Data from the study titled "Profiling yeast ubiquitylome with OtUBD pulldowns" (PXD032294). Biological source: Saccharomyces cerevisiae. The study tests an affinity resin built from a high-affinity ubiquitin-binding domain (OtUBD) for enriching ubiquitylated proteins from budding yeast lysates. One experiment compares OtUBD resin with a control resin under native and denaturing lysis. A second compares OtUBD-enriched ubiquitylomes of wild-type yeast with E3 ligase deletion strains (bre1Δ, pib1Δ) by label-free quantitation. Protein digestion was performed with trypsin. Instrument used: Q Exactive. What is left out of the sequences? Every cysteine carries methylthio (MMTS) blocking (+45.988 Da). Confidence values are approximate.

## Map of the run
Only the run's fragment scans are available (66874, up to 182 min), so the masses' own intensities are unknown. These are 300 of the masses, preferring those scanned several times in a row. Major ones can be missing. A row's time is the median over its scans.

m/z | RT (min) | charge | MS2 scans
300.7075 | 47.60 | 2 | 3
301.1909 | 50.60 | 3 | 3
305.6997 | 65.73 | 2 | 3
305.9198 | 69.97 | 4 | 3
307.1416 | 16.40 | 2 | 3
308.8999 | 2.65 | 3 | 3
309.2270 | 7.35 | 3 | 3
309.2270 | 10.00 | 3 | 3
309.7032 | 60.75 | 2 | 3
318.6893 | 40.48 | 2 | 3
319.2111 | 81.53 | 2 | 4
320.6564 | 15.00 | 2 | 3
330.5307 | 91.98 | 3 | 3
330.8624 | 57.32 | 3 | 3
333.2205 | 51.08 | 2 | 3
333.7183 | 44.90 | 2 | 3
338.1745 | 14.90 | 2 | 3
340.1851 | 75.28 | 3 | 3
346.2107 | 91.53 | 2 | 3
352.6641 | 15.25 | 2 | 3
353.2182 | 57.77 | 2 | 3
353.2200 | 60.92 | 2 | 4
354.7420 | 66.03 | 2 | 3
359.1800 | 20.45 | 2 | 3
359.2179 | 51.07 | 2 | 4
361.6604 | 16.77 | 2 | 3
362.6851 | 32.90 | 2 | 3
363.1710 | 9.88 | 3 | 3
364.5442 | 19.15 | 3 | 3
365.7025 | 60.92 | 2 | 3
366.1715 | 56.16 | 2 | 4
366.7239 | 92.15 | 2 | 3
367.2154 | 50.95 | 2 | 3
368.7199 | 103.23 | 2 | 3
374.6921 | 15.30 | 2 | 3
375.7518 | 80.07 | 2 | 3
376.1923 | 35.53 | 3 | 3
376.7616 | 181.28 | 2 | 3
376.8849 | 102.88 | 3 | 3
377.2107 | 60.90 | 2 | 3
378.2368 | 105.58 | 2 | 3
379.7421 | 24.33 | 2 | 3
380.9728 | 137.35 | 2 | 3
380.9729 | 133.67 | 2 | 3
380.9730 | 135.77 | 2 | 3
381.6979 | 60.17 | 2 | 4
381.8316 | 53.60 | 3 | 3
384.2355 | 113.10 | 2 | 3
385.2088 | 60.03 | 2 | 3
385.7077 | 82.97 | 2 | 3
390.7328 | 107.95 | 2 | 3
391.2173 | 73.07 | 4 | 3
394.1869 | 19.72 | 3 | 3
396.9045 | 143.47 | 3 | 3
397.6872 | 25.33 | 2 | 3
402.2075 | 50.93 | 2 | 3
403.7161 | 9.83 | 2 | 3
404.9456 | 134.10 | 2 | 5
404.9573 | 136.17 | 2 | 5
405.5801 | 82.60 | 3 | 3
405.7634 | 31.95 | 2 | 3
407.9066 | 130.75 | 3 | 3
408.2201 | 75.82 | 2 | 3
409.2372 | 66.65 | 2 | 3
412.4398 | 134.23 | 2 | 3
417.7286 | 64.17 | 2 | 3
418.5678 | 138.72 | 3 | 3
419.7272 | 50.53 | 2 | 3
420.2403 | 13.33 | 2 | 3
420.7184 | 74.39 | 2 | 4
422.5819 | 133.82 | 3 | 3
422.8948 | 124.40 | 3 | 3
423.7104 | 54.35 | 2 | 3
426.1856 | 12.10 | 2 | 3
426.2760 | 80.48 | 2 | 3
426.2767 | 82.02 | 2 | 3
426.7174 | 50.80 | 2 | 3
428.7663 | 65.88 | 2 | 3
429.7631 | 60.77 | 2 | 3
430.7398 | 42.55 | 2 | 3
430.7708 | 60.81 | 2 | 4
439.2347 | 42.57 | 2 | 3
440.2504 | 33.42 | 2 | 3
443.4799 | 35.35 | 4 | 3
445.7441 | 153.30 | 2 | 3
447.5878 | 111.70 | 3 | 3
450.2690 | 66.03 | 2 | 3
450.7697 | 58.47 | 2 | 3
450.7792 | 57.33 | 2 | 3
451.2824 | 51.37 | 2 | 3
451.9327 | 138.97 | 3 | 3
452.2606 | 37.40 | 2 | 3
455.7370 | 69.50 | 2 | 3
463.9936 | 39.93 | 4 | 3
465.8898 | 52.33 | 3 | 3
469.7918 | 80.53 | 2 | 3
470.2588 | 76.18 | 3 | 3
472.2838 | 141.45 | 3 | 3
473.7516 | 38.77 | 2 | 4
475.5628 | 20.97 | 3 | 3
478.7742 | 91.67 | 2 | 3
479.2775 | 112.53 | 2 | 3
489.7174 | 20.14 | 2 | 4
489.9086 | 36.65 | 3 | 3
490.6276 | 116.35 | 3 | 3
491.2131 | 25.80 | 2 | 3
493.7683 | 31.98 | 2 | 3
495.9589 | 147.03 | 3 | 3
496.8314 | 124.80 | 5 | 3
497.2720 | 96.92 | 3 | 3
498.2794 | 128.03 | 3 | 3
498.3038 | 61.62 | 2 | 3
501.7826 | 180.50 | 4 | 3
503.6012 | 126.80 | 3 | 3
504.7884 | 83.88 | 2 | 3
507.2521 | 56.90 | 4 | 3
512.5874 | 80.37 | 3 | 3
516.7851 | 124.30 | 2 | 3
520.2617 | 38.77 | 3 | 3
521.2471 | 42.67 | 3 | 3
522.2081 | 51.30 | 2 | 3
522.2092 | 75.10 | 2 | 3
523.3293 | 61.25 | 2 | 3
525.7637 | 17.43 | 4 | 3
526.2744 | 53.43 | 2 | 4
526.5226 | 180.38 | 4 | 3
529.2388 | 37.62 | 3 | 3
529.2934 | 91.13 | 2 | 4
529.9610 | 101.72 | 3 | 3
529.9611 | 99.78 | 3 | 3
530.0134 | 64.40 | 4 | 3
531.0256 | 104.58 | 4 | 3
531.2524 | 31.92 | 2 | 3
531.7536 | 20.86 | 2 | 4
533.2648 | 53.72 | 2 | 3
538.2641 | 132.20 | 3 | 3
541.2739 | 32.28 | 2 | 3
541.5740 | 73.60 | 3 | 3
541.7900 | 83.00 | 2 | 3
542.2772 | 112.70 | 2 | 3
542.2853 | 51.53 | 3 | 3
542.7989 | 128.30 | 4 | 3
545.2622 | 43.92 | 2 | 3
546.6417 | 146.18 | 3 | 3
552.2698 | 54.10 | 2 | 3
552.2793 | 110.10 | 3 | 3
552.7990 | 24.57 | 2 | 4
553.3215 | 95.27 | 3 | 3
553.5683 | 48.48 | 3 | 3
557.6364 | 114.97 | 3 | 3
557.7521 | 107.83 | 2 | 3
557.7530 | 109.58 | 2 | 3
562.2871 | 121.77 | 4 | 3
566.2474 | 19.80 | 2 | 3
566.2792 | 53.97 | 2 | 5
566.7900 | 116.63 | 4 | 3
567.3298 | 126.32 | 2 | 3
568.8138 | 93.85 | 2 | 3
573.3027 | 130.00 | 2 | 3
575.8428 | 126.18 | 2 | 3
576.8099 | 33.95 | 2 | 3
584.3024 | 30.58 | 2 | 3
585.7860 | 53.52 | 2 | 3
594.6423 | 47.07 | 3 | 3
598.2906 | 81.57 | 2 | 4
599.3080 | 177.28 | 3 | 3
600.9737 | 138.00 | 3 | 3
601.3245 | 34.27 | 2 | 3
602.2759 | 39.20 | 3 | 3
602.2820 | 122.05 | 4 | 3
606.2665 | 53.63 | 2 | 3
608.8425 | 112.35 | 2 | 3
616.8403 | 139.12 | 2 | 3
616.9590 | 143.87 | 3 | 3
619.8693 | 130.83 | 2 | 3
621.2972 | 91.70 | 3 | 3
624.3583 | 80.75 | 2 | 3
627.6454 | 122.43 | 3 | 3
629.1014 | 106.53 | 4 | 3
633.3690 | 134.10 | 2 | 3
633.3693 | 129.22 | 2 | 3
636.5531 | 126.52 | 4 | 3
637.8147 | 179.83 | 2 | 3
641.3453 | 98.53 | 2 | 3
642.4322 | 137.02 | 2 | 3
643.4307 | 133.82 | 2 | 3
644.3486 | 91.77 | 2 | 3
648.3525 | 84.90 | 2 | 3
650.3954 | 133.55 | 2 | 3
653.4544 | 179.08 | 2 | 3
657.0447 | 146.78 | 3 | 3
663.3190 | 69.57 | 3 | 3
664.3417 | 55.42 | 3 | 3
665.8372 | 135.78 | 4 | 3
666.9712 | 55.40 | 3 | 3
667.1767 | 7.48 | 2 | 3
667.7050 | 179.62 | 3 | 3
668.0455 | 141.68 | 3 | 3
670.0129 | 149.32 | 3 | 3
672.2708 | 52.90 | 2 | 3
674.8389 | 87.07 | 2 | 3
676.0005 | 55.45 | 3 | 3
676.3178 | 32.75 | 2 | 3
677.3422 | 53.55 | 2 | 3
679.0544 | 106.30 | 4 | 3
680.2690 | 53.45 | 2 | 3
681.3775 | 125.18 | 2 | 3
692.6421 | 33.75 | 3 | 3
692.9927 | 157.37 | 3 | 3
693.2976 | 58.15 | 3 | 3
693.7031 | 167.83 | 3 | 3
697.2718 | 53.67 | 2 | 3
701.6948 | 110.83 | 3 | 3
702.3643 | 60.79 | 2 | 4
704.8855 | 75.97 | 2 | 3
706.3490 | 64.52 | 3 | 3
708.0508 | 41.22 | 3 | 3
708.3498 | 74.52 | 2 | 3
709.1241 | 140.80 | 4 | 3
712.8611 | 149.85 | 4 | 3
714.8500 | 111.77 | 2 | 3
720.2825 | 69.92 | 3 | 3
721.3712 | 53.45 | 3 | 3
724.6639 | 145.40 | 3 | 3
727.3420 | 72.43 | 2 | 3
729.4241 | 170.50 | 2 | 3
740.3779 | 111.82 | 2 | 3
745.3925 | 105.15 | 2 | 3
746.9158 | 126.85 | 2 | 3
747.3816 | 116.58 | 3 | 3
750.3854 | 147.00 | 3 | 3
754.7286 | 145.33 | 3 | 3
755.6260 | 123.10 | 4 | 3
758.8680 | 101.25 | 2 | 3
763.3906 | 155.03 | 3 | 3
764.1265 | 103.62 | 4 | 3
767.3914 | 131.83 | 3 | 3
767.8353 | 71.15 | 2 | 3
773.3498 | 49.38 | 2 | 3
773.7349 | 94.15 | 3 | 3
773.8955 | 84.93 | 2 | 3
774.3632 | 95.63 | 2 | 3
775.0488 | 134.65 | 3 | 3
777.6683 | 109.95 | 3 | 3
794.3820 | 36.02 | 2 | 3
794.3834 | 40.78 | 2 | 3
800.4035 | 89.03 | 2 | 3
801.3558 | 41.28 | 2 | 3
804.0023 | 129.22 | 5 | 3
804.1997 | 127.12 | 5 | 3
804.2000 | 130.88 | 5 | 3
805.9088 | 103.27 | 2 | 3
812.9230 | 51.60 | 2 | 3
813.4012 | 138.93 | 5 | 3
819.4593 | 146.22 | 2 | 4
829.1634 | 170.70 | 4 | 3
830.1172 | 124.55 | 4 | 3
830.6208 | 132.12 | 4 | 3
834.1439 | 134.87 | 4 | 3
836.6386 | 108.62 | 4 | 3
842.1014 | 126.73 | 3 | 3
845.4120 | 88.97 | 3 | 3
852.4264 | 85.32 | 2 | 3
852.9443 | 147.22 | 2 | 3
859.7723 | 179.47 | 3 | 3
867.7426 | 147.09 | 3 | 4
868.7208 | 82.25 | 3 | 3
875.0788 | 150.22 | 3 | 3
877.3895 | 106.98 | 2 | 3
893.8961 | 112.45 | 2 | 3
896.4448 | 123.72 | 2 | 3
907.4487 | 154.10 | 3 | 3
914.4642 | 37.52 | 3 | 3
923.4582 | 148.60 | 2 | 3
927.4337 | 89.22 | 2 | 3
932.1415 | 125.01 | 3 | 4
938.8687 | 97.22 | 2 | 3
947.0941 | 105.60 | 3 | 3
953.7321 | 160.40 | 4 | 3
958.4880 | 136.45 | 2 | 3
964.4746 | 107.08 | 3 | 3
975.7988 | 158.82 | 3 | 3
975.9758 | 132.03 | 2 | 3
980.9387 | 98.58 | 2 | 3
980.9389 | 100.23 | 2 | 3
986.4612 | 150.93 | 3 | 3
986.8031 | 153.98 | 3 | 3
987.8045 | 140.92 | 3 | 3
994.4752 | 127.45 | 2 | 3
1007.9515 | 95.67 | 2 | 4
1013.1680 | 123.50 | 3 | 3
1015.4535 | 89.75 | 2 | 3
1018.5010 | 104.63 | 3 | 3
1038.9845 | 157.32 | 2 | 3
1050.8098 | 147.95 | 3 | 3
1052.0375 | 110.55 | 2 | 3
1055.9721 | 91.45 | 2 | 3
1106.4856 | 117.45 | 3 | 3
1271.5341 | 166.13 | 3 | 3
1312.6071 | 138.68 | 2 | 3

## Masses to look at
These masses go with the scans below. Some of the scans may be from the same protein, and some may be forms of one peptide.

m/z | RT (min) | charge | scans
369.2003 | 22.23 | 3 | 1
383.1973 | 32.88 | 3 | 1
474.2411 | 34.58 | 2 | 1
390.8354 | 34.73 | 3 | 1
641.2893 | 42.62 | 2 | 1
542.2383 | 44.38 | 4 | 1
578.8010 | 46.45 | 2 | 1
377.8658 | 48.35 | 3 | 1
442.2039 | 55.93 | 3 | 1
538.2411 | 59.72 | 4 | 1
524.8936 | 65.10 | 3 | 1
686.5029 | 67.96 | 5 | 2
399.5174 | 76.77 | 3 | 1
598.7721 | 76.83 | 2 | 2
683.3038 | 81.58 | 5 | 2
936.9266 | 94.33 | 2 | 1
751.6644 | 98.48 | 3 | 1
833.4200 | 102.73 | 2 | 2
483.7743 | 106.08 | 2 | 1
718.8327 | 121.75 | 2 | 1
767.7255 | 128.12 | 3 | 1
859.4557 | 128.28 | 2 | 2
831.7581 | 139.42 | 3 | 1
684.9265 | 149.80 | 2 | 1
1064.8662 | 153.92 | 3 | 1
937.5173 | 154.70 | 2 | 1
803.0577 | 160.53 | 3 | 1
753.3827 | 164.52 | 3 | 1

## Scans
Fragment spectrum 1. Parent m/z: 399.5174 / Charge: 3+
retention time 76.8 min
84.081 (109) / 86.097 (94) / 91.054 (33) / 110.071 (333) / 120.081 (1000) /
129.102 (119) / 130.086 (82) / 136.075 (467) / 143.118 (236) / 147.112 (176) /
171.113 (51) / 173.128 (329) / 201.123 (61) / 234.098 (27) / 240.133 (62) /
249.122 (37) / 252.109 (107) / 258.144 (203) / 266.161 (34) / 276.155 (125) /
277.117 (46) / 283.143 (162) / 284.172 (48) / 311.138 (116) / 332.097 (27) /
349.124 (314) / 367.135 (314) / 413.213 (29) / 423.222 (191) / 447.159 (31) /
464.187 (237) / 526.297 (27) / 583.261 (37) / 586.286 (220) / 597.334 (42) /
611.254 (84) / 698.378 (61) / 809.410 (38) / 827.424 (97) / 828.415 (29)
Fragment matches: 120.081 [immonium F], 136.075 [immonium Y], 110.071 [immonium H], 349.124 [b(3)-H2O], 367.135 [b(3)], 464.187 [b(4)], 586.286 [y(4)], 258.144 [y(2)-H2O], 423.222 [y(3)], 147.112 [y(1)], 283.143 [internal FY-CO], 276.155 [y(2)], 129.102 [y(1)-H2O], 311.138 [internal FY], 84.081 [immonium K-NH3], 252.109 [b(2)], 611.254 [b(5)], 130.086 [y(1)-NH3], 277.117 [internal FE], 583.261 [a(5)], 249.122 [internal FE-CO], 447.159 [b(4)-NH3], 234.098 [b(2)-H2O]
Top hit: HNDPFYFEK, probability 0.99
Protein: Chorismate synthase ARO2 (ARO2, P28777)

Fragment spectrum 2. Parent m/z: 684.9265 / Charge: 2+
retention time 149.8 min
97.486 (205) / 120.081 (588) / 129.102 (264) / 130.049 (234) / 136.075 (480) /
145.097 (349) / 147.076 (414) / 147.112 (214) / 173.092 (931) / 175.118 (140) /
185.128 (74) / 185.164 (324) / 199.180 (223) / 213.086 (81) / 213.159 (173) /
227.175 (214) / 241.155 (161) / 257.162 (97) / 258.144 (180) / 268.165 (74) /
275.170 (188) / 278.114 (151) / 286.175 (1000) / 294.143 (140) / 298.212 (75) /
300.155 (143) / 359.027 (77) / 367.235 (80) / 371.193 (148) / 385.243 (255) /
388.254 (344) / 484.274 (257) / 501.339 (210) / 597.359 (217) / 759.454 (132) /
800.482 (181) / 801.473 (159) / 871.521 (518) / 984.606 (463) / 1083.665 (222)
Fragment matches: 286.175 [b(3)], 173.092 [b(2)], 871.521 [y(8)], 984.606 [y(9)], 145.097 [a(2)], 388.254 [y(3)], 185.164 [internal LV-CO], 129.102 [y(1)-H2O], 385.243 [b(4)], 199.180 [internal LL-CO], 1083.665 [y(10)], 227.175 [internal LL], 147.112 [y(1)], 501.339 [y(4)], 275.170 [y(2)], 800.482 [y(7)], 258.144 [y(2)-NH3], 213.159 [internal LV], 371.193 [internal LADA], 300.155 [internal LAD], 257.162 [y(2)-H2O], 367.235 [b(4)-H2O], 298.212 [internal ALL], 268.165 [b(3)-H2O], 185.128 [internal AL]
Top hit: TALVLADALLIQK, probability 0.99
Protein: Chorismate synthase ARO2 (ARO2, P28777)

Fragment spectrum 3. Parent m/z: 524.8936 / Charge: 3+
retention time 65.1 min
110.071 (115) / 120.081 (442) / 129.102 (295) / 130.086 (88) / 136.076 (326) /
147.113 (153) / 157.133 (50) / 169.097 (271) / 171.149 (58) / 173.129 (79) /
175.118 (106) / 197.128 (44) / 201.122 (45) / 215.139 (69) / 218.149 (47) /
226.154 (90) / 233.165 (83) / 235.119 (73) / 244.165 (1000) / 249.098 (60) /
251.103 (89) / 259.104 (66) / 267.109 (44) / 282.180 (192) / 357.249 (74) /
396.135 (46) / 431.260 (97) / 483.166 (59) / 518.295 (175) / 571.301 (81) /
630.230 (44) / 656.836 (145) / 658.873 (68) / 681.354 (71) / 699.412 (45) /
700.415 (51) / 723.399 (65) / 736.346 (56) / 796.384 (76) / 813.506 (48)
Fragment matches: 120.081 [immonium F], 136.076 [immonium Y], 129.102 [y(1)-H2O], 518.295 [y(5)], 147.113 [y(1)], 110.071 [immonium H], 431.260 [y(4)], 130.086 [y(1)-NH3], 796.384 [y(7)], 681.354 [y(6)], 259.104 [internal SGN], 249.098 [b(2)-H2O], 483.166 [b(4)-H2O], 396.135 [b(3)-H2O], 630.230 [b(5)-H2O], 267.109 [b(2)]
Top hit: EHM[Oxidation]SFEDYSGNLK, probability 0.99
Protein: ARF guanine-nucleotide exchange factor 2 (GEA2, P39993)

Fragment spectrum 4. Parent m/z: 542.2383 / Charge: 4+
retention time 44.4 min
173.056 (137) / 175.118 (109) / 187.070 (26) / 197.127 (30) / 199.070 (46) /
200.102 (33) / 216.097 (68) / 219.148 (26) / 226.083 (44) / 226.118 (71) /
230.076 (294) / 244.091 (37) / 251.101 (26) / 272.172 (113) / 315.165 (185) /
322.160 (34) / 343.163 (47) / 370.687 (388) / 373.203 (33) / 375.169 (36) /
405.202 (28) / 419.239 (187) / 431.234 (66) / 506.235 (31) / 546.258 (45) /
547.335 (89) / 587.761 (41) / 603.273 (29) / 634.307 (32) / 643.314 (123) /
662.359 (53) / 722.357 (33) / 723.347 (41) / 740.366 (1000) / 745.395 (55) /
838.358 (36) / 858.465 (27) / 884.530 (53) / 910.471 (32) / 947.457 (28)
Fragment matches: 419.239 [y(3)], 272.172 [y(2)], 175.118 [y(1)], 547.335 [y(4)], 216.097 [a(2)], 745.395 [y(6)-CH4SO], 662.359 [y(5)], 226.083 [b(2)-H2O], 587.761 [y(9)²⁺], 244.091 [b(2)], 373.203 [y(6)-CH4SO²⁺], 506.235 [y(8)²⁺], 603.273 [y(14)³⁺], 405.202 [y(6)²⁺], 947.457 [y(8)-CH4SO]
Top hit: NEDQRPHDYSDM[Oxidation]DKFPR, probability 0.99
Protein: Chorismate synthase ARO2 (ARO2, P28777)

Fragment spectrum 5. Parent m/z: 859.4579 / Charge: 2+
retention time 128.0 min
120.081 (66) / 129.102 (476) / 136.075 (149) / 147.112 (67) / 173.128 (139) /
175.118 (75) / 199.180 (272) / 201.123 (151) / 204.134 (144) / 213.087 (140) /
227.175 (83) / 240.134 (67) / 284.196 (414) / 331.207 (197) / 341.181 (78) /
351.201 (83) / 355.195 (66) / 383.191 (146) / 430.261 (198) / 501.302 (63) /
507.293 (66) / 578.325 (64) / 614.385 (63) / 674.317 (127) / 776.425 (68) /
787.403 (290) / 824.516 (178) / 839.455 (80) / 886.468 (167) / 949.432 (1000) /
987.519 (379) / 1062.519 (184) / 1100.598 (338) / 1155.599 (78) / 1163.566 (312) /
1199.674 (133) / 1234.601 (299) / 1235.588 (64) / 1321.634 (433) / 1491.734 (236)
Fragment matches: 949.432 [y(8)], 1321.634 [y(12)], 284.196 [b(3)], 1163.566 [y(10)], 1234.601 [y(11)], 199.180 [a(2)], 1491.734 [y(14)], 331.207 [y(3)], 1062.519 [y(9)], 201.123 [internal LS], 136.075 [immonium Y], 173.128 [internal LS-CO], 227.175 [b(2)], 175.118 [y(1)]
Top hit: IIGLSATLPNYEDVGR, probability 0.99
Protein: Pre-mRNA-splicing helicase BRR2 (BRR2, P32639)

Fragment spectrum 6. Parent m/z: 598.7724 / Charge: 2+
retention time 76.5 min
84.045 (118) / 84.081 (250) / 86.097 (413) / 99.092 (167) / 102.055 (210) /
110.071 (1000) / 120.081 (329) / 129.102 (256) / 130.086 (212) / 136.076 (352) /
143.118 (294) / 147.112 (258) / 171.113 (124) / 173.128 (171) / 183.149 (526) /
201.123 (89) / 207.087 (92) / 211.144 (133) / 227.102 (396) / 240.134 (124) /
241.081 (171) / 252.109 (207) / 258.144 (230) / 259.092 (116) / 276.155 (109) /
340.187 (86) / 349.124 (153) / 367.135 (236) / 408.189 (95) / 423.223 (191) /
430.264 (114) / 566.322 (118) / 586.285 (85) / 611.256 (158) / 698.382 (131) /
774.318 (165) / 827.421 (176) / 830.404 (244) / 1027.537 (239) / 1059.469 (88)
The same neutral mass as scan 1, at another charge and at about the same time. Shared peaks include that scan's b(2), b(3), b(5), y(1), y(2), y(3) and y(4).
Fragment matches: 110.071 [immonium H], 136.076 [immonium Y], 120.081 [immonium F], 147.112 [y(1)], 129.102 [y(1)-H2O], 84.081 [immonium K-NH3], 830.404 [y(6)], 367.135 [b(3)], 258.144 [y(2)-H2O], 130.086 [y(1)-NH3], 102.055 [immonium E], 252.109 [b(2)], 423.223 [y(3)], 774.318 [b(6)], 611.256 [b(5)], 349.124 [b(3)-H2O], 84.045 [immonium E-H2O], 276.155 [y(2)], 408.189 [internal PFY], 1059.469 [y(8)], 586.285 [y(4)]
Top hit: HNDPFYFEK, probability 0.99
Protein: Chorismate synthase ARO2 (ARO2, P28777)

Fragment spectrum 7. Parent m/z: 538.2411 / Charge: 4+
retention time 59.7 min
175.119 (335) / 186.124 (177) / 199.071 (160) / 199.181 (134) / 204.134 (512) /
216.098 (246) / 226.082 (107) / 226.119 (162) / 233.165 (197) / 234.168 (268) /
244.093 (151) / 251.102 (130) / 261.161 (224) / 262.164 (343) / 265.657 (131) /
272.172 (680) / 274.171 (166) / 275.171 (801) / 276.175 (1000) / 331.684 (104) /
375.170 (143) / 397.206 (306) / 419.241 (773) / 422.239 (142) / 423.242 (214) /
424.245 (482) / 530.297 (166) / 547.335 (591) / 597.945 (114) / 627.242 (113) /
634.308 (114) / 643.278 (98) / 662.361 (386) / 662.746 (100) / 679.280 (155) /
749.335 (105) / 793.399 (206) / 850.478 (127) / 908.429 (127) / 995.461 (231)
Relative to scan 4, this peptide measures about 15.99 Da lighter. The peaks in common include scan 4's b(2), y(1), y(2), y(3), y(4) and y(5). Shifted by that mass, divided by the ion's charge: scan 4's y(6)²⁺ to 397.206, y(14)³⁺ to 597.945.
Fragment matches: 419.241 [y(3)], 272.172 [y(2)], 547.335 [y(4)], 662.361 [y(5)], 175.119 [y(1)], 397.206 [y(6)²⁺], 216.098 [a(2)], 995.461 [y(8)], 793.399 [y(6)], 274.171 [y(4)²⁺], 679.280 [b(11)²⁺], 244.093 [b(2)], 375.170 [internal MDK], 265.657 [y(4)-NH3²⁺], 251.102 [internal YS], 908.429 [y(7)], 597.945 [y(14)³⁺], 226.082 [b(2)-H2O], 331.684 [y(5)²⁺], 643.278 [b(5)]
Top hit: NEDQRPHDYSDMDKFPR, probability 0.99
Protein: Chorismate synthase ARO2 (ARO2, P28777)

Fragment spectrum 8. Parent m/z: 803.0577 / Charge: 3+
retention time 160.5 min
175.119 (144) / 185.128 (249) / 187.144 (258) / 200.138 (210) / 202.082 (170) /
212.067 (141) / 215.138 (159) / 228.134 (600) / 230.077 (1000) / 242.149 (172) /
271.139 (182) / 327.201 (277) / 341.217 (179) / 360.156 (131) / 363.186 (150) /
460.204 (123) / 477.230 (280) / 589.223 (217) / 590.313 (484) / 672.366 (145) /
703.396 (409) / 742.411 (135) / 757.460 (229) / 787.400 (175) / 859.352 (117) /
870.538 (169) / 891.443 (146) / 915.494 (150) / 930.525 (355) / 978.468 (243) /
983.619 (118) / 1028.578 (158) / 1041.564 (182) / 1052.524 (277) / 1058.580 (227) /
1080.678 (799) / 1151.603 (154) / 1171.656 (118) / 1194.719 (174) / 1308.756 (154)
Fragment matches: 230.077 [b(2)], 590.313 [y(5)], 703.396 [y(6)], 930.525 [y(8)], 477.230 [y(4)], 1058.580 [y(9)], 589.223 [internal PFDND], 271.139 [internal AAQ], 1041.564 [y(9)-NH3], 341.217 [internal NLI], 202.082 [a(2)], 363.186 [y(3)], 212.067 [b(2)-H2O], 360.156 [internal PFD], 460.204 [y(4)-NH3], 1171.656 [y(10)]
Top hit: DNFPFDNDAAQLQNLIINSEK via the M+1 peak, probability 0.90
Protein: Conserved oligomeric Golgi complex subunit 4 (COG4, Q06096)

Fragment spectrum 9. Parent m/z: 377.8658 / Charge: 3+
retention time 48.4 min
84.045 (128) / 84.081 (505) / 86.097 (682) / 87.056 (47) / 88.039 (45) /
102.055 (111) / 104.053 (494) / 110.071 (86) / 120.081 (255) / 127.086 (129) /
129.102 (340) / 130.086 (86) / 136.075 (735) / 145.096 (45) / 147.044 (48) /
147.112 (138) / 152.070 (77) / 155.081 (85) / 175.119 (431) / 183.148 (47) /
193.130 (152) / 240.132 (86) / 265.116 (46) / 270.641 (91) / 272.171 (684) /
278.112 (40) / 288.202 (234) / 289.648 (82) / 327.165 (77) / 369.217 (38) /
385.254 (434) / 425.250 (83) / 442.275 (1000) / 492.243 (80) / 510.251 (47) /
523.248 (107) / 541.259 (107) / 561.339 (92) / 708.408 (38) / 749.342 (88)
Fragment matches: 442.275 [y(4)], 86.097 [immonium L/I], 84.081 [immonium K-NH3], 104.053 [immonium M], 385.254 [y(3)], 175.119 [y(1)], 288.202 [y(2)], 193.130 [y(3)²⁺], 127.086 [internal GP-CO], 84.045 [immonium E-H2O], 102.055 [a(1)], 541.259 [b(5)-H2O], 240.132 [b(2)-H2O], 155.081 [internal GP], 425.250 [y(4)-NH3], 88.039 [immonium D]
Top hit: EKVDSMGPIR, probability 0.90
Protein: Chorismate synthase ARO2 (ARO2, P28777)

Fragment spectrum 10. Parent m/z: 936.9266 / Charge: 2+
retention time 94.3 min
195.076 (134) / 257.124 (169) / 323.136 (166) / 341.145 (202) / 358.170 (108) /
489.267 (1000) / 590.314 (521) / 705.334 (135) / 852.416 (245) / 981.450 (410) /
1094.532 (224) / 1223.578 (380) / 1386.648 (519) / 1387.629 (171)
Fragment matches: 489.267 [y(5)], 590.314 [y(6)], 1386.648 [y(12)], 981.450 [y(9)], 1223.578 [y(11)], 852.416 [y(8)], 1094.532 [y(10)], 341.145 [b(3)-H2O], 257.124 [internal QQ], 705.334 [y(7)], 358.170 [internal TQQ]
Top hit: ETQQYELEFDTPTSGK, probability 0.99
Protein: Pre-mRNA-splicing helicase BRR2 (BRR2, P32639)

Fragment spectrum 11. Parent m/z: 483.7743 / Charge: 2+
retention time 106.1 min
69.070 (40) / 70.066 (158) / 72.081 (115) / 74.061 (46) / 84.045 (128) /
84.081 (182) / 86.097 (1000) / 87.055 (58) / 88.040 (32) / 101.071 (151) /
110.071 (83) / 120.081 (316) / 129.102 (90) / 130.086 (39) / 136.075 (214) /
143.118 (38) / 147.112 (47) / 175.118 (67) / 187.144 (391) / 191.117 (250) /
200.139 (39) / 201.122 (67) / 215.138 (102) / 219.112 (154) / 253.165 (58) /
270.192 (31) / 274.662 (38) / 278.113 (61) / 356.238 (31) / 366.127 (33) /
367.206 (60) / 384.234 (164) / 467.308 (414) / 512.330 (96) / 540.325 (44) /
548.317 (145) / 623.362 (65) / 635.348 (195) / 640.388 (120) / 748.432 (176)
Fragment matches: 86.097 [immonium L/I], 120.081 [immonium F], 191.117 [a(2)], 136.075 [immonium Y], 635.348 [y(5)], 748.432 [y(6)], 70.066 [immonium P], 219.112 [b(2)], 548.317 [y(4)], 175.118 [y(1)], 201.122 [internal LS], 274.662 [y(4)²⁺]
Top hit: AFLSPLYR, probability 0.95
Protein: Peroxisomal biogenesis factor 2 (PEX2, P32800)

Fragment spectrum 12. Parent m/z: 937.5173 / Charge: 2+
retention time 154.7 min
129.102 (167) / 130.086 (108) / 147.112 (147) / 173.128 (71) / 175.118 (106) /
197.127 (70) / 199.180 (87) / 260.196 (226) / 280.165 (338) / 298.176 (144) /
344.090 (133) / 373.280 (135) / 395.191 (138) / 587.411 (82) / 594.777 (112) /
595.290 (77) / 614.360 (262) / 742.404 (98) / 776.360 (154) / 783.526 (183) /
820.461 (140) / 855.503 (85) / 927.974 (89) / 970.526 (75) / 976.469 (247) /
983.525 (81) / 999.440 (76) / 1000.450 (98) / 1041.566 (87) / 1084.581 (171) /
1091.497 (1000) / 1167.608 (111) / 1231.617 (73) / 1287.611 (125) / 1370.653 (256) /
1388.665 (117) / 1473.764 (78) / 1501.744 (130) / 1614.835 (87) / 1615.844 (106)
Fragment matches: 1091.497 [b(9)], 280.165 [internal PVT-H2O], 1370.653 [b(12)-H2O], 976.469 [b(8)], 260.196 [y(2)], 783.526 [y(7)], 129.102 [y(1)-H2O], 776.360 [b(6)], 147.112 [y(1)], 298.176 [internal PVT], 373.280 [y(3)], 1501.744 [b(13)], 1287.611 [b(11)], 1388.665 [b(12)], 594.777 [b(10)²⁺], 130.086 [y(1)-NH3], 1615.844 [b(14) isotope], 1614.835 [b(14)], 587.411 [y(5)], 1473.764 [a(13)], 197.127 [internal PV]
Top hit: [Acetyl]-SDREFVTVDPVTIIIK, probability 0.99
Protein: ARF guanine-nucleotide exchange factor 2 (GEA2, P39993)

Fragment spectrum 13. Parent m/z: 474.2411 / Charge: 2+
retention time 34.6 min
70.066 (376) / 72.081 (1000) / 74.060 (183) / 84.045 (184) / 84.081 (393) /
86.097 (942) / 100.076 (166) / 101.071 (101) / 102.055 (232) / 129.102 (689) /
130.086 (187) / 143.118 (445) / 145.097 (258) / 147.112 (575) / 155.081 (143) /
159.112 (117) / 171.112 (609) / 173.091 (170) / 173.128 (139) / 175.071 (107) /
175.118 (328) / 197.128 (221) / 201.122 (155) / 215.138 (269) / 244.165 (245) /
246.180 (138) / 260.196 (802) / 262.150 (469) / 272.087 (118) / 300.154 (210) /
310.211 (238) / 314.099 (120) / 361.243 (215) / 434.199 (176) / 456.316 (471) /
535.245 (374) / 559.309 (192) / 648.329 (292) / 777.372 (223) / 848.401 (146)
Fragment matches: 72.081 [immonium V], 86.097 [immonium L/I], 171.112 [b(2)], 262.150 [y(2)], 143.118 [a(2)], 535.245 [y(5)], 175.118 [y(1)], 648.329 [y(6)], 215.138 [internal LT], 102.055 [immonium E], 777.372 [y(7)], 197.128 [internal LT-H2O], 300.154 [b(3)], 84.045 [immonium E-H2O], 74.060 [immonium T], 434.199 [y(4)], 848.401 [y(8)]
Top hit: VAELTGDSR, probability 0.99
Protein: Pre-mRNA-splicing helicase BRR2 (BRR2, P32639)

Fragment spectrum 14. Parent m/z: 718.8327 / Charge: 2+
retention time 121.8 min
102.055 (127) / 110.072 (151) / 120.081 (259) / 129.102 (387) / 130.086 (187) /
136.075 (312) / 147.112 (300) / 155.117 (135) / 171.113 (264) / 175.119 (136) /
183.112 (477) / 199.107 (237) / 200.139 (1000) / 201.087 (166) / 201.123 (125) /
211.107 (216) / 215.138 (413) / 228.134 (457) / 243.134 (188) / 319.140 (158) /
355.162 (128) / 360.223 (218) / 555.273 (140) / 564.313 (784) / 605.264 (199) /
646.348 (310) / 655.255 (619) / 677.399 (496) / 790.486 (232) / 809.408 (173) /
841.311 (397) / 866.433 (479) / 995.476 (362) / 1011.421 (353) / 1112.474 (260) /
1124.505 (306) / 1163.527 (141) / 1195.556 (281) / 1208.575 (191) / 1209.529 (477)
Fragment matches: 200.139 [a(2)], 655.255 [y(5)], 1209.529 [y(11)], 228.134 [b(2)], 841.311 [y(7)], 129.102 [y(1)-H2O], 1011.421 [y(9)], 147.112 [y(1)], 1112.474 [y(10)], 120.081 [immonium F], 211.107 [b(2)-NH3], 605.264 [y(11)²⁺], 130.086 [y(1)-NH3], 555.273 [internal PTGLGE], 102.055 [immonium E]
Top hit: NLPTGLGEPCFDK, probability 0.99
Protein: Chorismate synthase ARO2 (ARO2, P28777)

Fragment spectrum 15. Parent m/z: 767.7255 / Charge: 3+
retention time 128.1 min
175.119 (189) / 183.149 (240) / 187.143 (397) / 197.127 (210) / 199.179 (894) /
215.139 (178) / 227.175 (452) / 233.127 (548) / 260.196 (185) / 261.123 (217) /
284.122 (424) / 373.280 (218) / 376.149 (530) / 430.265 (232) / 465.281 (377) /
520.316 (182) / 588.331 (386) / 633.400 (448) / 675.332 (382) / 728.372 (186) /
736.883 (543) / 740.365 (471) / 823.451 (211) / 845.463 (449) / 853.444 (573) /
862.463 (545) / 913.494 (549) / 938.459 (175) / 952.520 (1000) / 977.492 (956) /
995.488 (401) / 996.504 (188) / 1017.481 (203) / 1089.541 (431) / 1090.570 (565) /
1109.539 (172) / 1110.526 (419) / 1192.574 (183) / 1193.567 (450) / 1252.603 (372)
Fragment matches: 952.520 [b(8)], 853.444 [b(7)], 376.149 [internal PYD], 740.365 [b(6)], 845.463 [y(8)], 1089.541 [y(10)], 588.331 [y(5)], 675.332 [y(12)²⁺], 1252.603 [y(11)]
Top hit: KLGYDYLVPYDEGSIVENVK, probability 0.90
Protein: Protein YIM1 (YIM1, P28625)

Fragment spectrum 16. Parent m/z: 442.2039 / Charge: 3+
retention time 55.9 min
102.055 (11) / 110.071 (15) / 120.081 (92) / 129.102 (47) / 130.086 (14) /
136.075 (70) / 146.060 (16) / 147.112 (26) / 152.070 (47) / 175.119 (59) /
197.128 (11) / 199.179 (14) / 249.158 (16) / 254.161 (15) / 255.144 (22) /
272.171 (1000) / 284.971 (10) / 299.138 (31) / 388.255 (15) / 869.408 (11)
Fragment matches: none made
Top hit: no confident match

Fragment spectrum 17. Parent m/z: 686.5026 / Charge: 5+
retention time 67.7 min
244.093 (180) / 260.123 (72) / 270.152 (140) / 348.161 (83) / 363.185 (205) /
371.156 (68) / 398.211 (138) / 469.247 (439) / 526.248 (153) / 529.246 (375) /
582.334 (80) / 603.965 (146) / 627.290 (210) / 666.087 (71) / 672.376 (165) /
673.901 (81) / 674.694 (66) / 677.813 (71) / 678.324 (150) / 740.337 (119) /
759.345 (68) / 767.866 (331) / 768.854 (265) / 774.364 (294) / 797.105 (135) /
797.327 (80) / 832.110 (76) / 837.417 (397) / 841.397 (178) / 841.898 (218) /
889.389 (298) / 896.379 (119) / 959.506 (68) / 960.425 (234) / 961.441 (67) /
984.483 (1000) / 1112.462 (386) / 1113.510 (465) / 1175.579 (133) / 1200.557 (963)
Fragment matches: 767.866 [y(13)²⁺], 889.389 [y(7)], 774.364 [y(6)], 960.425 [y(8)], 841.898 [y(14)²⁺ isotope], 627.290 [y(5)], 363.185 [y(3)], 244.093 [b(2)], 841.397 [y(14)²⁺], 526.248 [y(4)], 603.965 [y(15)³⁺], 759.345 [y(13)-NH3²⁺]
Top hit: NEDQRPHDYSDM[Oxidation]DKFPRPSHADFTYSEK, probability 0.90
Protein: Chorismate synthase ARO2 (ARO2, P28777)

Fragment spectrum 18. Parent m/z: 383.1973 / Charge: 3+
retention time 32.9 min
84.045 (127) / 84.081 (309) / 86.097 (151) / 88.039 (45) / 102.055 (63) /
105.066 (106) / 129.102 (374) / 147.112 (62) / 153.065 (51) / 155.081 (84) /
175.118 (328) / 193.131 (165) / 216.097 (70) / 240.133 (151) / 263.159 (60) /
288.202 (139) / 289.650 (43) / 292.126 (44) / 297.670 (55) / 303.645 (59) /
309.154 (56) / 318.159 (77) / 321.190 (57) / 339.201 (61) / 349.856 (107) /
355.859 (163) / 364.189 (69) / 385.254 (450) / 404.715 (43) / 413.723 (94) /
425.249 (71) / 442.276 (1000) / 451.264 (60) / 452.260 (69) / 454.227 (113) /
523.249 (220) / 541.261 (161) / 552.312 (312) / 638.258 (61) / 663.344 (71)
Relative to scan 9, the neutral mass is about 15.99 Da heavier. Recurring here: scan 9's y(1), y(2), y(3), y(3)²⁺ and y(4).
Fragment matches: 442.276 [y(4)], 385.254 [y(3)], 175.118 [y(1)], 84.081 [immonium K-NH3], 193.131 [y(3)²⁺], 541.261 [b(5)-H2O], 86.097 [immonium L/I], 240.133 [b(2)-H2O], 288.202 [y(2)], 84.045 [immonium E-H2O], 454.227 [b(4)-H2O], 155.081 [internal GP], 425.249 [y(4)-NH3], 102.055 [a(1)], 339.201 [b(3)-H2O], 88.039 [immonium D]
Top hit: EKVDSM[Oxidation]GPIR, probability 0.90
Protein: Chorismate synthase ARO2 (ARO2, P28777)

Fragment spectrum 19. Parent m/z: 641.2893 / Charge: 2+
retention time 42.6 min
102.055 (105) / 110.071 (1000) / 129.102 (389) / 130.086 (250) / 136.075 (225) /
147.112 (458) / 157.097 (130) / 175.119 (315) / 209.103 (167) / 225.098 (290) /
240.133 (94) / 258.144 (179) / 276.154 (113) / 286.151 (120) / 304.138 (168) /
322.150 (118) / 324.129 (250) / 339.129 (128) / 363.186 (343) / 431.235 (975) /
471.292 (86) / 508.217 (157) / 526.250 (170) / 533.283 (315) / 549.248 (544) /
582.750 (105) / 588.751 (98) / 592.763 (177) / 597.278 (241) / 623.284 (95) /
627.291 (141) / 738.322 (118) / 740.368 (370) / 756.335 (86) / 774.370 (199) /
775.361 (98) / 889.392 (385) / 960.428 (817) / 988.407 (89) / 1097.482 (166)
Against scan 17, the neutral mass is about 2146.91 Da lighter. Shared peaks include that scan's y(3), y(4), y(5), y(6), y(7) and y(8).
Fragment matches: 110.071 [immonium H], 960.428 [y(8)], 549.248 [y(9)²⁺], 147.112 [y(1)], 129.102 [y(1)-H2O], 889.392 [y(7)], 363.186 [y(3)], 225.098 [internal SH], 130.086 [y(1)-NH3], 324.129 [internal HAD], 136.075 [immonium Y], 774.370 [y(6)], 258.144 [y(2)-H2O], 592.763 [y(10)²⁺], 526.250 [y(4)], 304.138 [b(3)-H2O], 209.103 [internal HA], 1097.482 [y(9)], 508.217 [b(5)], 627.291 [y(5)], 157.097 [a(2)], 322.150 [b(3)], 738.322 [b(7)-H2O], 276.154 [y(2)], 102.055 [immonium E], 988.407 [b(9)-H2O], 756.335 [b(7)]
Top hit: PSHADFTYSEK, probability 0.99
Protein: Chorismate synthase ARO2 (ARO2, P28777)

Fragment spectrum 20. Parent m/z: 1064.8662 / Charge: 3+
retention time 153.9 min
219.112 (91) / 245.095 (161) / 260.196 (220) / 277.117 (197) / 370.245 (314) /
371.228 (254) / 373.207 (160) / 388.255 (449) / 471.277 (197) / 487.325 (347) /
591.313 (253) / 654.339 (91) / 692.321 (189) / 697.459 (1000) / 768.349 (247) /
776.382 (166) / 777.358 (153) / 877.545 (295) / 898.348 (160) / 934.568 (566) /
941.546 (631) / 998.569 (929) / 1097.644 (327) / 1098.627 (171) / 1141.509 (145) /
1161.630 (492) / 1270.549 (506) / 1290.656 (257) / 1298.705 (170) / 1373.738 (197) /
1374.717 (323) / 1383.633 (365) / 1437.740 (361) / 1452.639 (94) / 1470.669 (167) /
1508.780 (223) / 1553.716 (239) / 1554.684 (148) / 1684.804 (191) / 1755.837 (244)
Fragment matches: 697.459 [y(6)], 998.569 [y(9)], 941.546 [y(8)], 934.568 [y(9)-CH4SO], 1270.549 [b(12)], 1161.630 [y(10)], 388.255 [y(3)], 1383.633 [b(13)], 1437.740 [y(12)], 487.325 [y(4)], 370.245 [y(3)-H2O], 877.545 [y(8)-CH4SO], 371.228 [y(3)-NH3], 1755.837 [b(17)], 1553.716 [b(15)-H2O], 1508.780 [y(13)], 260.196 [y(2)], 277.117 [internal FE], 1373.738 [y(12)-CH4SO], 471.277 [y(8)²⁺], 1684.804 [b(16)], 692.321 [b(13)²⁺], 1470.669 [b(14)], 245.095 [internal PM[Oxidation]], 373.207 [b(4)], 777.358 [b(15)-H2O²⁺], 1554.684 [b(15)-NH3], 1141.509 [b(11)], 219.112 [internal AF]
Top hit: GTTLINSSHDDELSTLAFEYGPM[Oxidation]PLVQIK, probability 0.99
Protein: ARF guanine-nucleotide exchange factor 2 (GEA2, P39993)

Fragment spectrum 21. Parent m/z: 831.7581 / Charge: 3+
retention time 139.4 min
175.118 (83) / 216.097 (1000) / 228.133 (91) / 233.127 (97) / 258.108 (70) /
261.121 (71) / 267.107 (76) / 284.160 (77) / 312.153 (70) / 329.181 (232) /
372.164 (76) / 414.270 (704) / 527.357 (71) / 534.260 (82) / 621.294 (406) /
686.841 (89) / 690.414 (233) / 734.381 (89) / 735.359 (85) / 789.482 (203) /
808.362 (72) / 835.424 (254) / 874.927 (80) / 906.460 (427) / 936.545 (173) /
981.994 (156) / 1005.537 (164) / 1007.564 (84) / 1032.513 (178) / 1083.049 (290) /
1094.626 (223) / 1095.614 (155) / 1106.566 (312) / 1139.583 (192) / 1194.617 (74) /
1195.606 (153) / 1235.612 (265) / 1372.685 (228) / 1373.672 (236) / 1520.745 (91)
Fragment matches: 216.097 [b(2)], 906.460 [y(9)], 621.294 [y(6)], 1106.566 [y(11)], 1083.049 [y(20)²⁺], 1235.612 [y(12)], 835.424 [y(8)], 329.181 [b(3)], 1372.685 [y(13)], 1139.583 [y(21)²⁺], 1032.513 [y(19)²⁺], 1005.537 [y(10)], 981.994 [y(18)²⁺], 228.133 [internal NL], 686.841 [y(13)²⁺], 734.381 [y(7)], 175.118 [y(1)], 534.260 [y(5)], 874.927 [y(16)²⁺], 267.107 [internal HE], 312.153 [b(3)-NH3]
Top hit: TNLTTTLTQFHETVATISSSNAR, probability 0.99
Protein: Conserved oligomeric Golgi complex subunit 4 (COG4, Q06096)

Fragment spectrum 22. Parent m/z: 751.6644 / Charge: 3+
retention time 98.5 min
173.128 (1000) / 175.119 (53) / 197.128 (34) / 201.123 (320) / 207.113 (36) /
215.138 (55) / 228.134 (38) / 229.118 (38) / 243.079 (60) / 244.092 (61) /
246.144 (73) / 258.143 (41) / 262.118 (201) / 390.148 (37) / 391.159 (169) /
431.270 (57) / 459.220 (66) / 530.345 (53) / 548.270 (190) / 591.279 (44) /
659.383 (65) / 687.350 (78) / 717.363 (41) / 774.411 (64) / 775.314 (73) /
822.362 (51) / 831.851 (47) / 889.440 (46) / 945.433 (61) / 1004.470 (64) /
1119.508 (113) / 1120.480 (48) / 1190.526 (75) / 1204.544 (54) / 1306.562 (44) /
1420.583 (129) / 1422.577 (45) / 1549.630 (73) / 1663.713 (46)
Fragment matches: 173.128 [a(2)], 201.123 [b(2)], 262.118 [internal FN], 391.159 [internal FNE], 1420.583 [y(12)], 1119.508 [y(9)], 1190.526 [y(10)], 1549.630 [y(13)], 775.314 [y(13)²⁺], 659.383 [y(5)], 1004.470 [y(8)], 774.411 [y(6)], 244.092 [internal NE], 431.270 [y(3)], 530.345 [y(4)], 831.851 [y(14)²⁺], 889.440 [y(7)], 591.279 [b(5)], 258.143 [y(2)-NH3], 229.118 [internal EV]
Top hit: TVFNELEDDADDDDEVRQK, probability 0.99
Protein: Glutamine sensor PIB2 (PIB2, P53191)

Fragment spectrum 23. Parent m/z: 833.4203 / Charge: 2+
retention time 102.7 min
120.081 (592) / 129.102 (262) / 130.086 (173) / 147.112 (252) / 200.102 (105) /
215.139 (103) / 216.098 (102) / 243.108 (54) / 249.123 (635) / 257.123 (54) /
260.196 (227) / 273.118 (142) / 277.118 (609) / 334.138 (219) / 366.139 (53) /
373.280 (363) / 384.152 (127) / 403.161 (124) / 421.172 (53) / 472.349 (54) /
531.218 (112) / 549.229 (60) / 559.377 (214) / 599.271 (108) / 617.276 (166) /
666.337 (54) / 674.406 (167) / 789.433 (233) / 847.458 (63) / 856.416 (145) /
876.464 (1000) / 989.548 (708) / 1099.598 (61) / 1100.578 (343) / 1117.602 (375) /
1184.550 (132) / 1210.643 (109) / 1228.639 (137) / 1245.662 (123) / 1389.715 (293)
Fragment matches: 876.464 [y(8)], 989.548 [y(9)], 249.123 [a(2)], 277.118 [b(2)], 120.081 [immonium F], 1117.602 [y(10)], 373.280 [y(3)], 1100.578 [y(10)-NH3], 1389.715 [y(13)], 129.102 [y(1)-H2O], 147.112 [y(1)], 789.433 [y(7)], 260.196 [y(2)], 334.138 [b(3)], 559.377 [y(5)], 130.086 [y(1)-NH3], 674.406 [y(6)], 273.118 [internal GSQ], 1228.639 [y(11)-NH3], 403.161 [b(4)-H2O], 1245.662 [y(11)], 531.218 [b(5)-H2O], 216.098 [internal SQ], 1099.598 [y(10)-H2O], 549.229 [b(5)], 257.123 [internal QQ], 472.349 [y(4)], 421.172 [b(4)]
Top hit: FEGSQQLSDDSVLLK, probability 0.99
Protein: ARF guanine-nucleotide exchange factor 2 (GEA2, P39993)

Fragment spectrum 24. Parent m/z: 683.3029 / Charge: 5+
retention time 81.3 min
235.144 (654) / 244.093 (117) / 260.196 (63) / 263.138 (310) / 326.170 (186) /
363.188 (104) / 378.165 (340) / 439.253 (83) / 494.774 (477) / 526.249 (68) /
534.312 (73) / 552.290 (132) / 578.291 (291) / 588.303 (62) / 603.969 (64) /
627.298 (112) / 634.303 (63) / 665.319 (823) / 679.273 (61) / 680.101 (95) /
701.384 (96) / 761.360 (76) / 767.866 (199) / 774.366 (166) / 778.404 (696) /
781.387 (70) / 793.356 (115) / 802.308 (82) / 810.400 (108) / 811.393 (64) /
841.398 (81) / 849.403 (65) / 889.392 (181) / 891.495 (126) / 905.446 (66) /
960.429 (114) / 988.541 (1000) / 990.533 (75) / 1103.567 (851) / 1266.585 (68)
Relative to scan 17, this peptide measures about 16.00 Da lighter. Recurring here: that scan's y(4), y(5), y(6), y(7), y(8), y(13)²⁺, y(14)²⁺ and y(15)³⁺.
Fragment matches: 767.866 [y(13)²⁺], 889.392 [y(7)], 774.366 [y(6)], 244.093 [b(2)], 960.429 [y(8)], 627.298 [y(5)], 363.188 [y(3)], 802.308 [b(13)²⁺], 841.398 [y(14)²⁺], 526.249 [y(4)], 905.446 [y(15)²⁺], 603.969 [y(15)³⁺], 679.273 [b(11)²⁺]
Top hit: NEDQRPHDYSDMDKFPRPSHADFTYSEK, probability 0.90
Protein: Chorismate synthase ARO2 (ARO2, P28777)

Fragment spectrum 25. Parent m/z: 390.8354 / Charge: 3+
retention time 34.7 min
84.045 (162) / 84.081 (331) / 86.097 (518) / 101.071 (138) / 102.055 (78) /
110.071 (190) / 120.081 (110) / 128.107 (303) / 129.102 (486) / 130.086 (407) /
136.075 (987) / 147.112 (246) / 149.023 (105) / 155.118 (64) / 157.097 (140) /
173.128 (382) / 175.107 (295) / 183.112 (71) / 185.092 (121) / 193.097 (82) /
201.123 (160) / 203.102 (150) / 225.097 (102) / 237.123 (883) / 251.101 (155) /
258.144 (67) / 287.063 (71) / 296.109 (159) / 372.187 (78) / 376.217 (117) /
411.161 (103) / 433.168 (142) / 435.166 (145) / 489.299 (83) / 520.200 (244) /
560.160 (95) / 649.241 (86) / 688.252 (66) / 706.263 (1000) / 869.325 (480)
Fragment matches: 706.263 [y(6)], 136.075 [immonium Y], 129.102 [y(1)-H2O], 869.325 [y(7)], 130.086 [y(1)-NH3], 173.128 [a(2)], 84.081 [immonium K-NH3], 175.107 [internal TT-CO], 147.112 [y(1)], 520.200 [y(4)], 110.071 [immonium H], 84.045 [immonium E-H2O], 201.123 [b(2)], 296.109 [y(2)], 203.102 [internal TT], 435.166 [y(7)²⁺], 433.168 [y(3)], 185.092 [internal TT-H2O], 411.161 [internal GESH], 225.097 [internal SH], 649.241 [y(5)], 102.055 [immonium E], 287.063 [internal HC], 183.112 [b(2)-H2O], 688.252 [y(6)-H2O]
Top hit: VTTYGESHCK, probability 0.99
Protein: Chorismate synthase ARO2 (ARO2, P28777)

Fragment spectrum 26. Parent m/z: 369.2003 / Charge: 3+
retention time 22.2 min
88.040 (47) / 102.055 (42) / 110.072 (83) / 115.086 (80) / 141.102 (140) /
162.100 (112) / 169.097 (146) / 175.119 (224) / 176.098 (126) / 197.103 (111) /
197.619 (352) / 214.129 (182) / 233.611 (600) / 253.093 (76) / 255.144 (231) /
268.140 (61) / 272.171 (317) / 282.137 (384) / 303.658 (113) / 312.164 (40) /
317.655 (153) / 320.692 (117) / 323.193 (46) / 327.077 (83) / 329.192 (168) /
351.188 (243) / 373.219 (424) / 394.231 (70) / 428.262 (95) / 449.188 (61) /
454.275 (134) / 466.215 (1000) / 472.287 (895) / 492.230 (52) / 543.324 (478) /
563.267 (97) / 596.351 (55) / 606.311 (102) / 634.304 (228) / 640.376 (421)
Fragment matches: 466.215 [b(4)], 472.287 [y(4)], 233.611 [b(4)²⁺], 543.324 [y(5)], 373.219 [y(3)], 640.376 [y(6)], 282.137 [b(5)²⁺], 272.171 [y(2)], 351.188 [b(3)], 255.144 [y(2)-NH3], 634.304 [b(6)], 175.119 [y(1)], 214.129 [b(2)], 317.655 [b(6)²⁺], 169.097 [internal PA], 141.102 [internal PA-CO], 454.275 [y(4)-H2O], 176.098 [b(3)²⁺], 320.692 [y(6)²⁺], 197.103 [b(2)-NH3], 606.311 [a(6)], 563.267 [b(5)], 110.072 [immonium H], 253.093 [internal HD], 449.188 [b(4)-NH3], 88.040 [immonium D], 323.193 [a(3)]
Top hit: GRHDPAVTPR, probability 0.99
Protein: Chorismate synthase ARO2 (ARO2, P28777)

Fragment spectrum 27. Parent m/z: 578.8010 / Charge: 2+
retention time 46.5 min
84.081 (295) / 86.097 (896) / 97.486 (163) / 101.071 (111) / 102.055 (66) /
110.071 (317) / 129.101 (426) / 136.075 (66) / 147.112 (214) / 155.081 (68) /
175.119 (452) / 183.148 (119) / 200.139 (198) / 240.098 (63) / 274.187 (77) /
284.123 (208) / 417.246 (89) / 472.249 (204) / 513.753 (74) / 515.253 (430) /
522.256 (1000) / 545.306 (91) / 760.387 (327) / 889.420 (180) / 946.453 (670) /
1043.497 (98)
Fragment matches: 522.256 [y(9)²⁺], 86.097 [immonium L/I], 946.453 [y(8)], 175.119 [y(1)], 760.387 [y(6)], 284.123 [internal PGE], 889.420 [y(7)], 183.148 [a(2)], 101.071 [immonium Q], 1043.497 [y(9)], 545.306 [y(4)], 417.246 [y(3)], 513.753 [y(9)-NH3²⁺], 155.081 [internal PG], 102.055 [immonium E]
Top hit: LPGESQQIER, probability 0.99
Protein: ARF guanine-nucleotide exchange factor 2 (GEA2, P39993) (or a close relative)

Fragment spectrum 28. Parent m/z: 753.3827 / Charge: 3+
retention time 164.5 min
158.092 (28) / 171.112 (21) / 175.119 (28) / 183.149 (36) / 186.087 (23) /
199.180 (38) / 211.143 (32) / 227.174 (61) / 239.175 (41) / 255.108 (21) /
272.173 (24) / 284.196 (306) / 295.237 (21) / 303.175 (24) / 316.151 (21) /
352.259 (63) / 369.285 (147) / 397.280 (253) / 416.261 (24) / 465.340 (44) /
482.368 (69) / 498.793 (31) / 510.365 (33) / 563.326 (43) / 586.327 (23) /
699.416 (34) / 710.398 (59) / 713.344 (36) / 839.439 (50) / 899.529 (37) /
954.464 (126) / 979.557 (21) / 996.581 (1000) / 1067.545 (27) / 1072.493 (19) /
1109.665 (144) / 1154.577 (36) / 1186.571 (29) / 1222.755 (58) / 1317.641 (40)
Fragment matches: 954.464 [y(7)], 710.398 [y(5)], 839.439 [y(6)], 563.326 [y(4)], 1317.641 [y(10)], 1154.577 [y(9)], 713.344 [b(7)-H2O], 158.092 [y(1)-NH3], 175.119 [y(1)], 1067.545 [y(8)], 416.261 [y(3)], 303.175 [y(2)]
Top hit: TSNIESVPIYSIDEFFLQR, probability 0.99
Protein: Pre-mRNA-splicing helicase BRR2 (BRR2, P32639)
Probable co-eluting peptide: LGILLPSLLNSLPR, 2+, precursor 753.47. Ions: 171.112 [b(2)], 272.173 [y(2)], 284.196 [b(3)], 397.280 [b(4)], 510.365 [b(5)], 586.327 [y(5)], 699.416 [y(6)], 899.529 [y(8)], 996.581 [y(9)], 1109.665 [y(10)]

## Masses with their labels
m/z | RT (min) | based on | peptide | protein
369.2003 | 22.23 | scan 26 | GRHDPAVTPR | ARO2
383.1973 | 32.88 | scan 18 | EKVDSM[Oxidation]GPIR | ARO2
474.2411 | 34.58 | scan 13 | VAELTGDSR | BRR2
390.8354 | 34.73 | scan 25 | VTTYGESHCK | ARO2
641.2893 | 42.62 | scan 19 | PSHADFTYSEK | ARO2
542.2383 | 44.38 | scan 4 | NEDQRPHDYSDM[Oxidation]DKFPR | ARO2
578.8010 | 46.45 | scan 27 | LPGESQQIER | GEA2 (or a close relative)
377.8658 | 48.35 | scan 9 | EKVDSMGPIR | ARO2
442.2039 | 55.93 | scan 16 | unlabelled | -
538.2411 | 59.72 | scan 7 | NEDQRPHDYSDMDKFPR | ARO2
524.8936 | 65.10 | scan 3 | EHM[Oxidation]SFEDYSGNLK | GEA2
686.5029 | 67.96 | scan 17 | NEDQRPHDYSDM[Oxidation]DKFPRPSHADFTYSEK | ARO2
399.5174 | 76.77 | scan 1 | HNDPFYFEK | ARO2
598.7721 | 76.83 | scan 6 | HNDPFYFEK | ARO2
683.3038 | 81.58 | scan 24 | NEDQRPHDYSDMDKFPRPSHADFTYSEK | ARO2
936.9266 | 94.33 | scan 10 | ETQQYELEFDTPTSGK | BRR2
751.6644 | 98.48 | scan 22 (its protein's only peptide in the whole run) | TVFNELEDDADDDDEVRQK | PIB2 (rests on one peptide)
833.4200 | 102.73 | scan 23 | FEGSQQLSDDSVLLK | GEA2
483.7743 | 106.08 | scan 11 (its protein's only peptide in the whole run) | AFLSPLYR | PEX2 (rests on one peptide)
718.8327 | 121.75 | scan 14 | NLPTGLGEPCFDK | ARO2
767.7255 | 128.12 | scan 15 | KLGYDYLVPYDEGSIVENVK | YIM1
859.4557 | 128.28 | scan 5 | IIGLSATLPNYEDVGR | BRR2
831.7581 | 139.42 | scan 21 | TNLTTTLTQFHETVATISSSNAR | COG4
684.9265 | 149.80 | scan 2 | TALVLADALLIQK | ARO2
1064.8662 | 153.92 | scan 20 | GTTLINSSHDDELSTLAFEYGPM[Oxidation]PLVQIK | GEA2
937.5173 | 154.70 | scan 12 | [Acetyl]-SDREFVTVDPVTIIIK | GEA2
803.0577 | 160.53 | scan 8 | DNFPFDNDAAQLQNLIINSEK via the M+1 peak | COG4
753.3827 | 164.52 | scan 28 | TSNIESVPIYSIDEFFLQR | BRR2

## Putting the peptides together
- Scans 1, 2, 4, 6, 7, 9, 14, 17, 18, 19, 24, 25 and 26: 9 peptides of Chorismate synthase ARO2 (ARO2, P28777). These scans cover residues 10-19, 85-112, 182-191, 225-237, 271-279, 336-345 and 354-366 of its 376 residues.
- Scans 3, 12, 20, 23 and 27: 5 peptides of ARF guanine-nucleotide exchange factor 2 (GEA2, P39993). These scans cover residues 2-17, 154-168, 651-660, 719-731 and 867-895 of its 1459 residues. 1 of the peptides could also come from a close relative.
- Scans 5, 10, 13 and 28: 4 peptides of Pre-mRNA-splicing helicase BRR2 (BRR2, P32639). These scans cover residues 277-295, 585-593, 667-682 and 2122-2137 of its 2163 residues.
- Scans 8 and 21: 2 peptides of Conserved oligomeric Golgi complex subunit 4 (COG4, Q06096). These scans cover residues 80-102 and 635-655 of its 861 residues.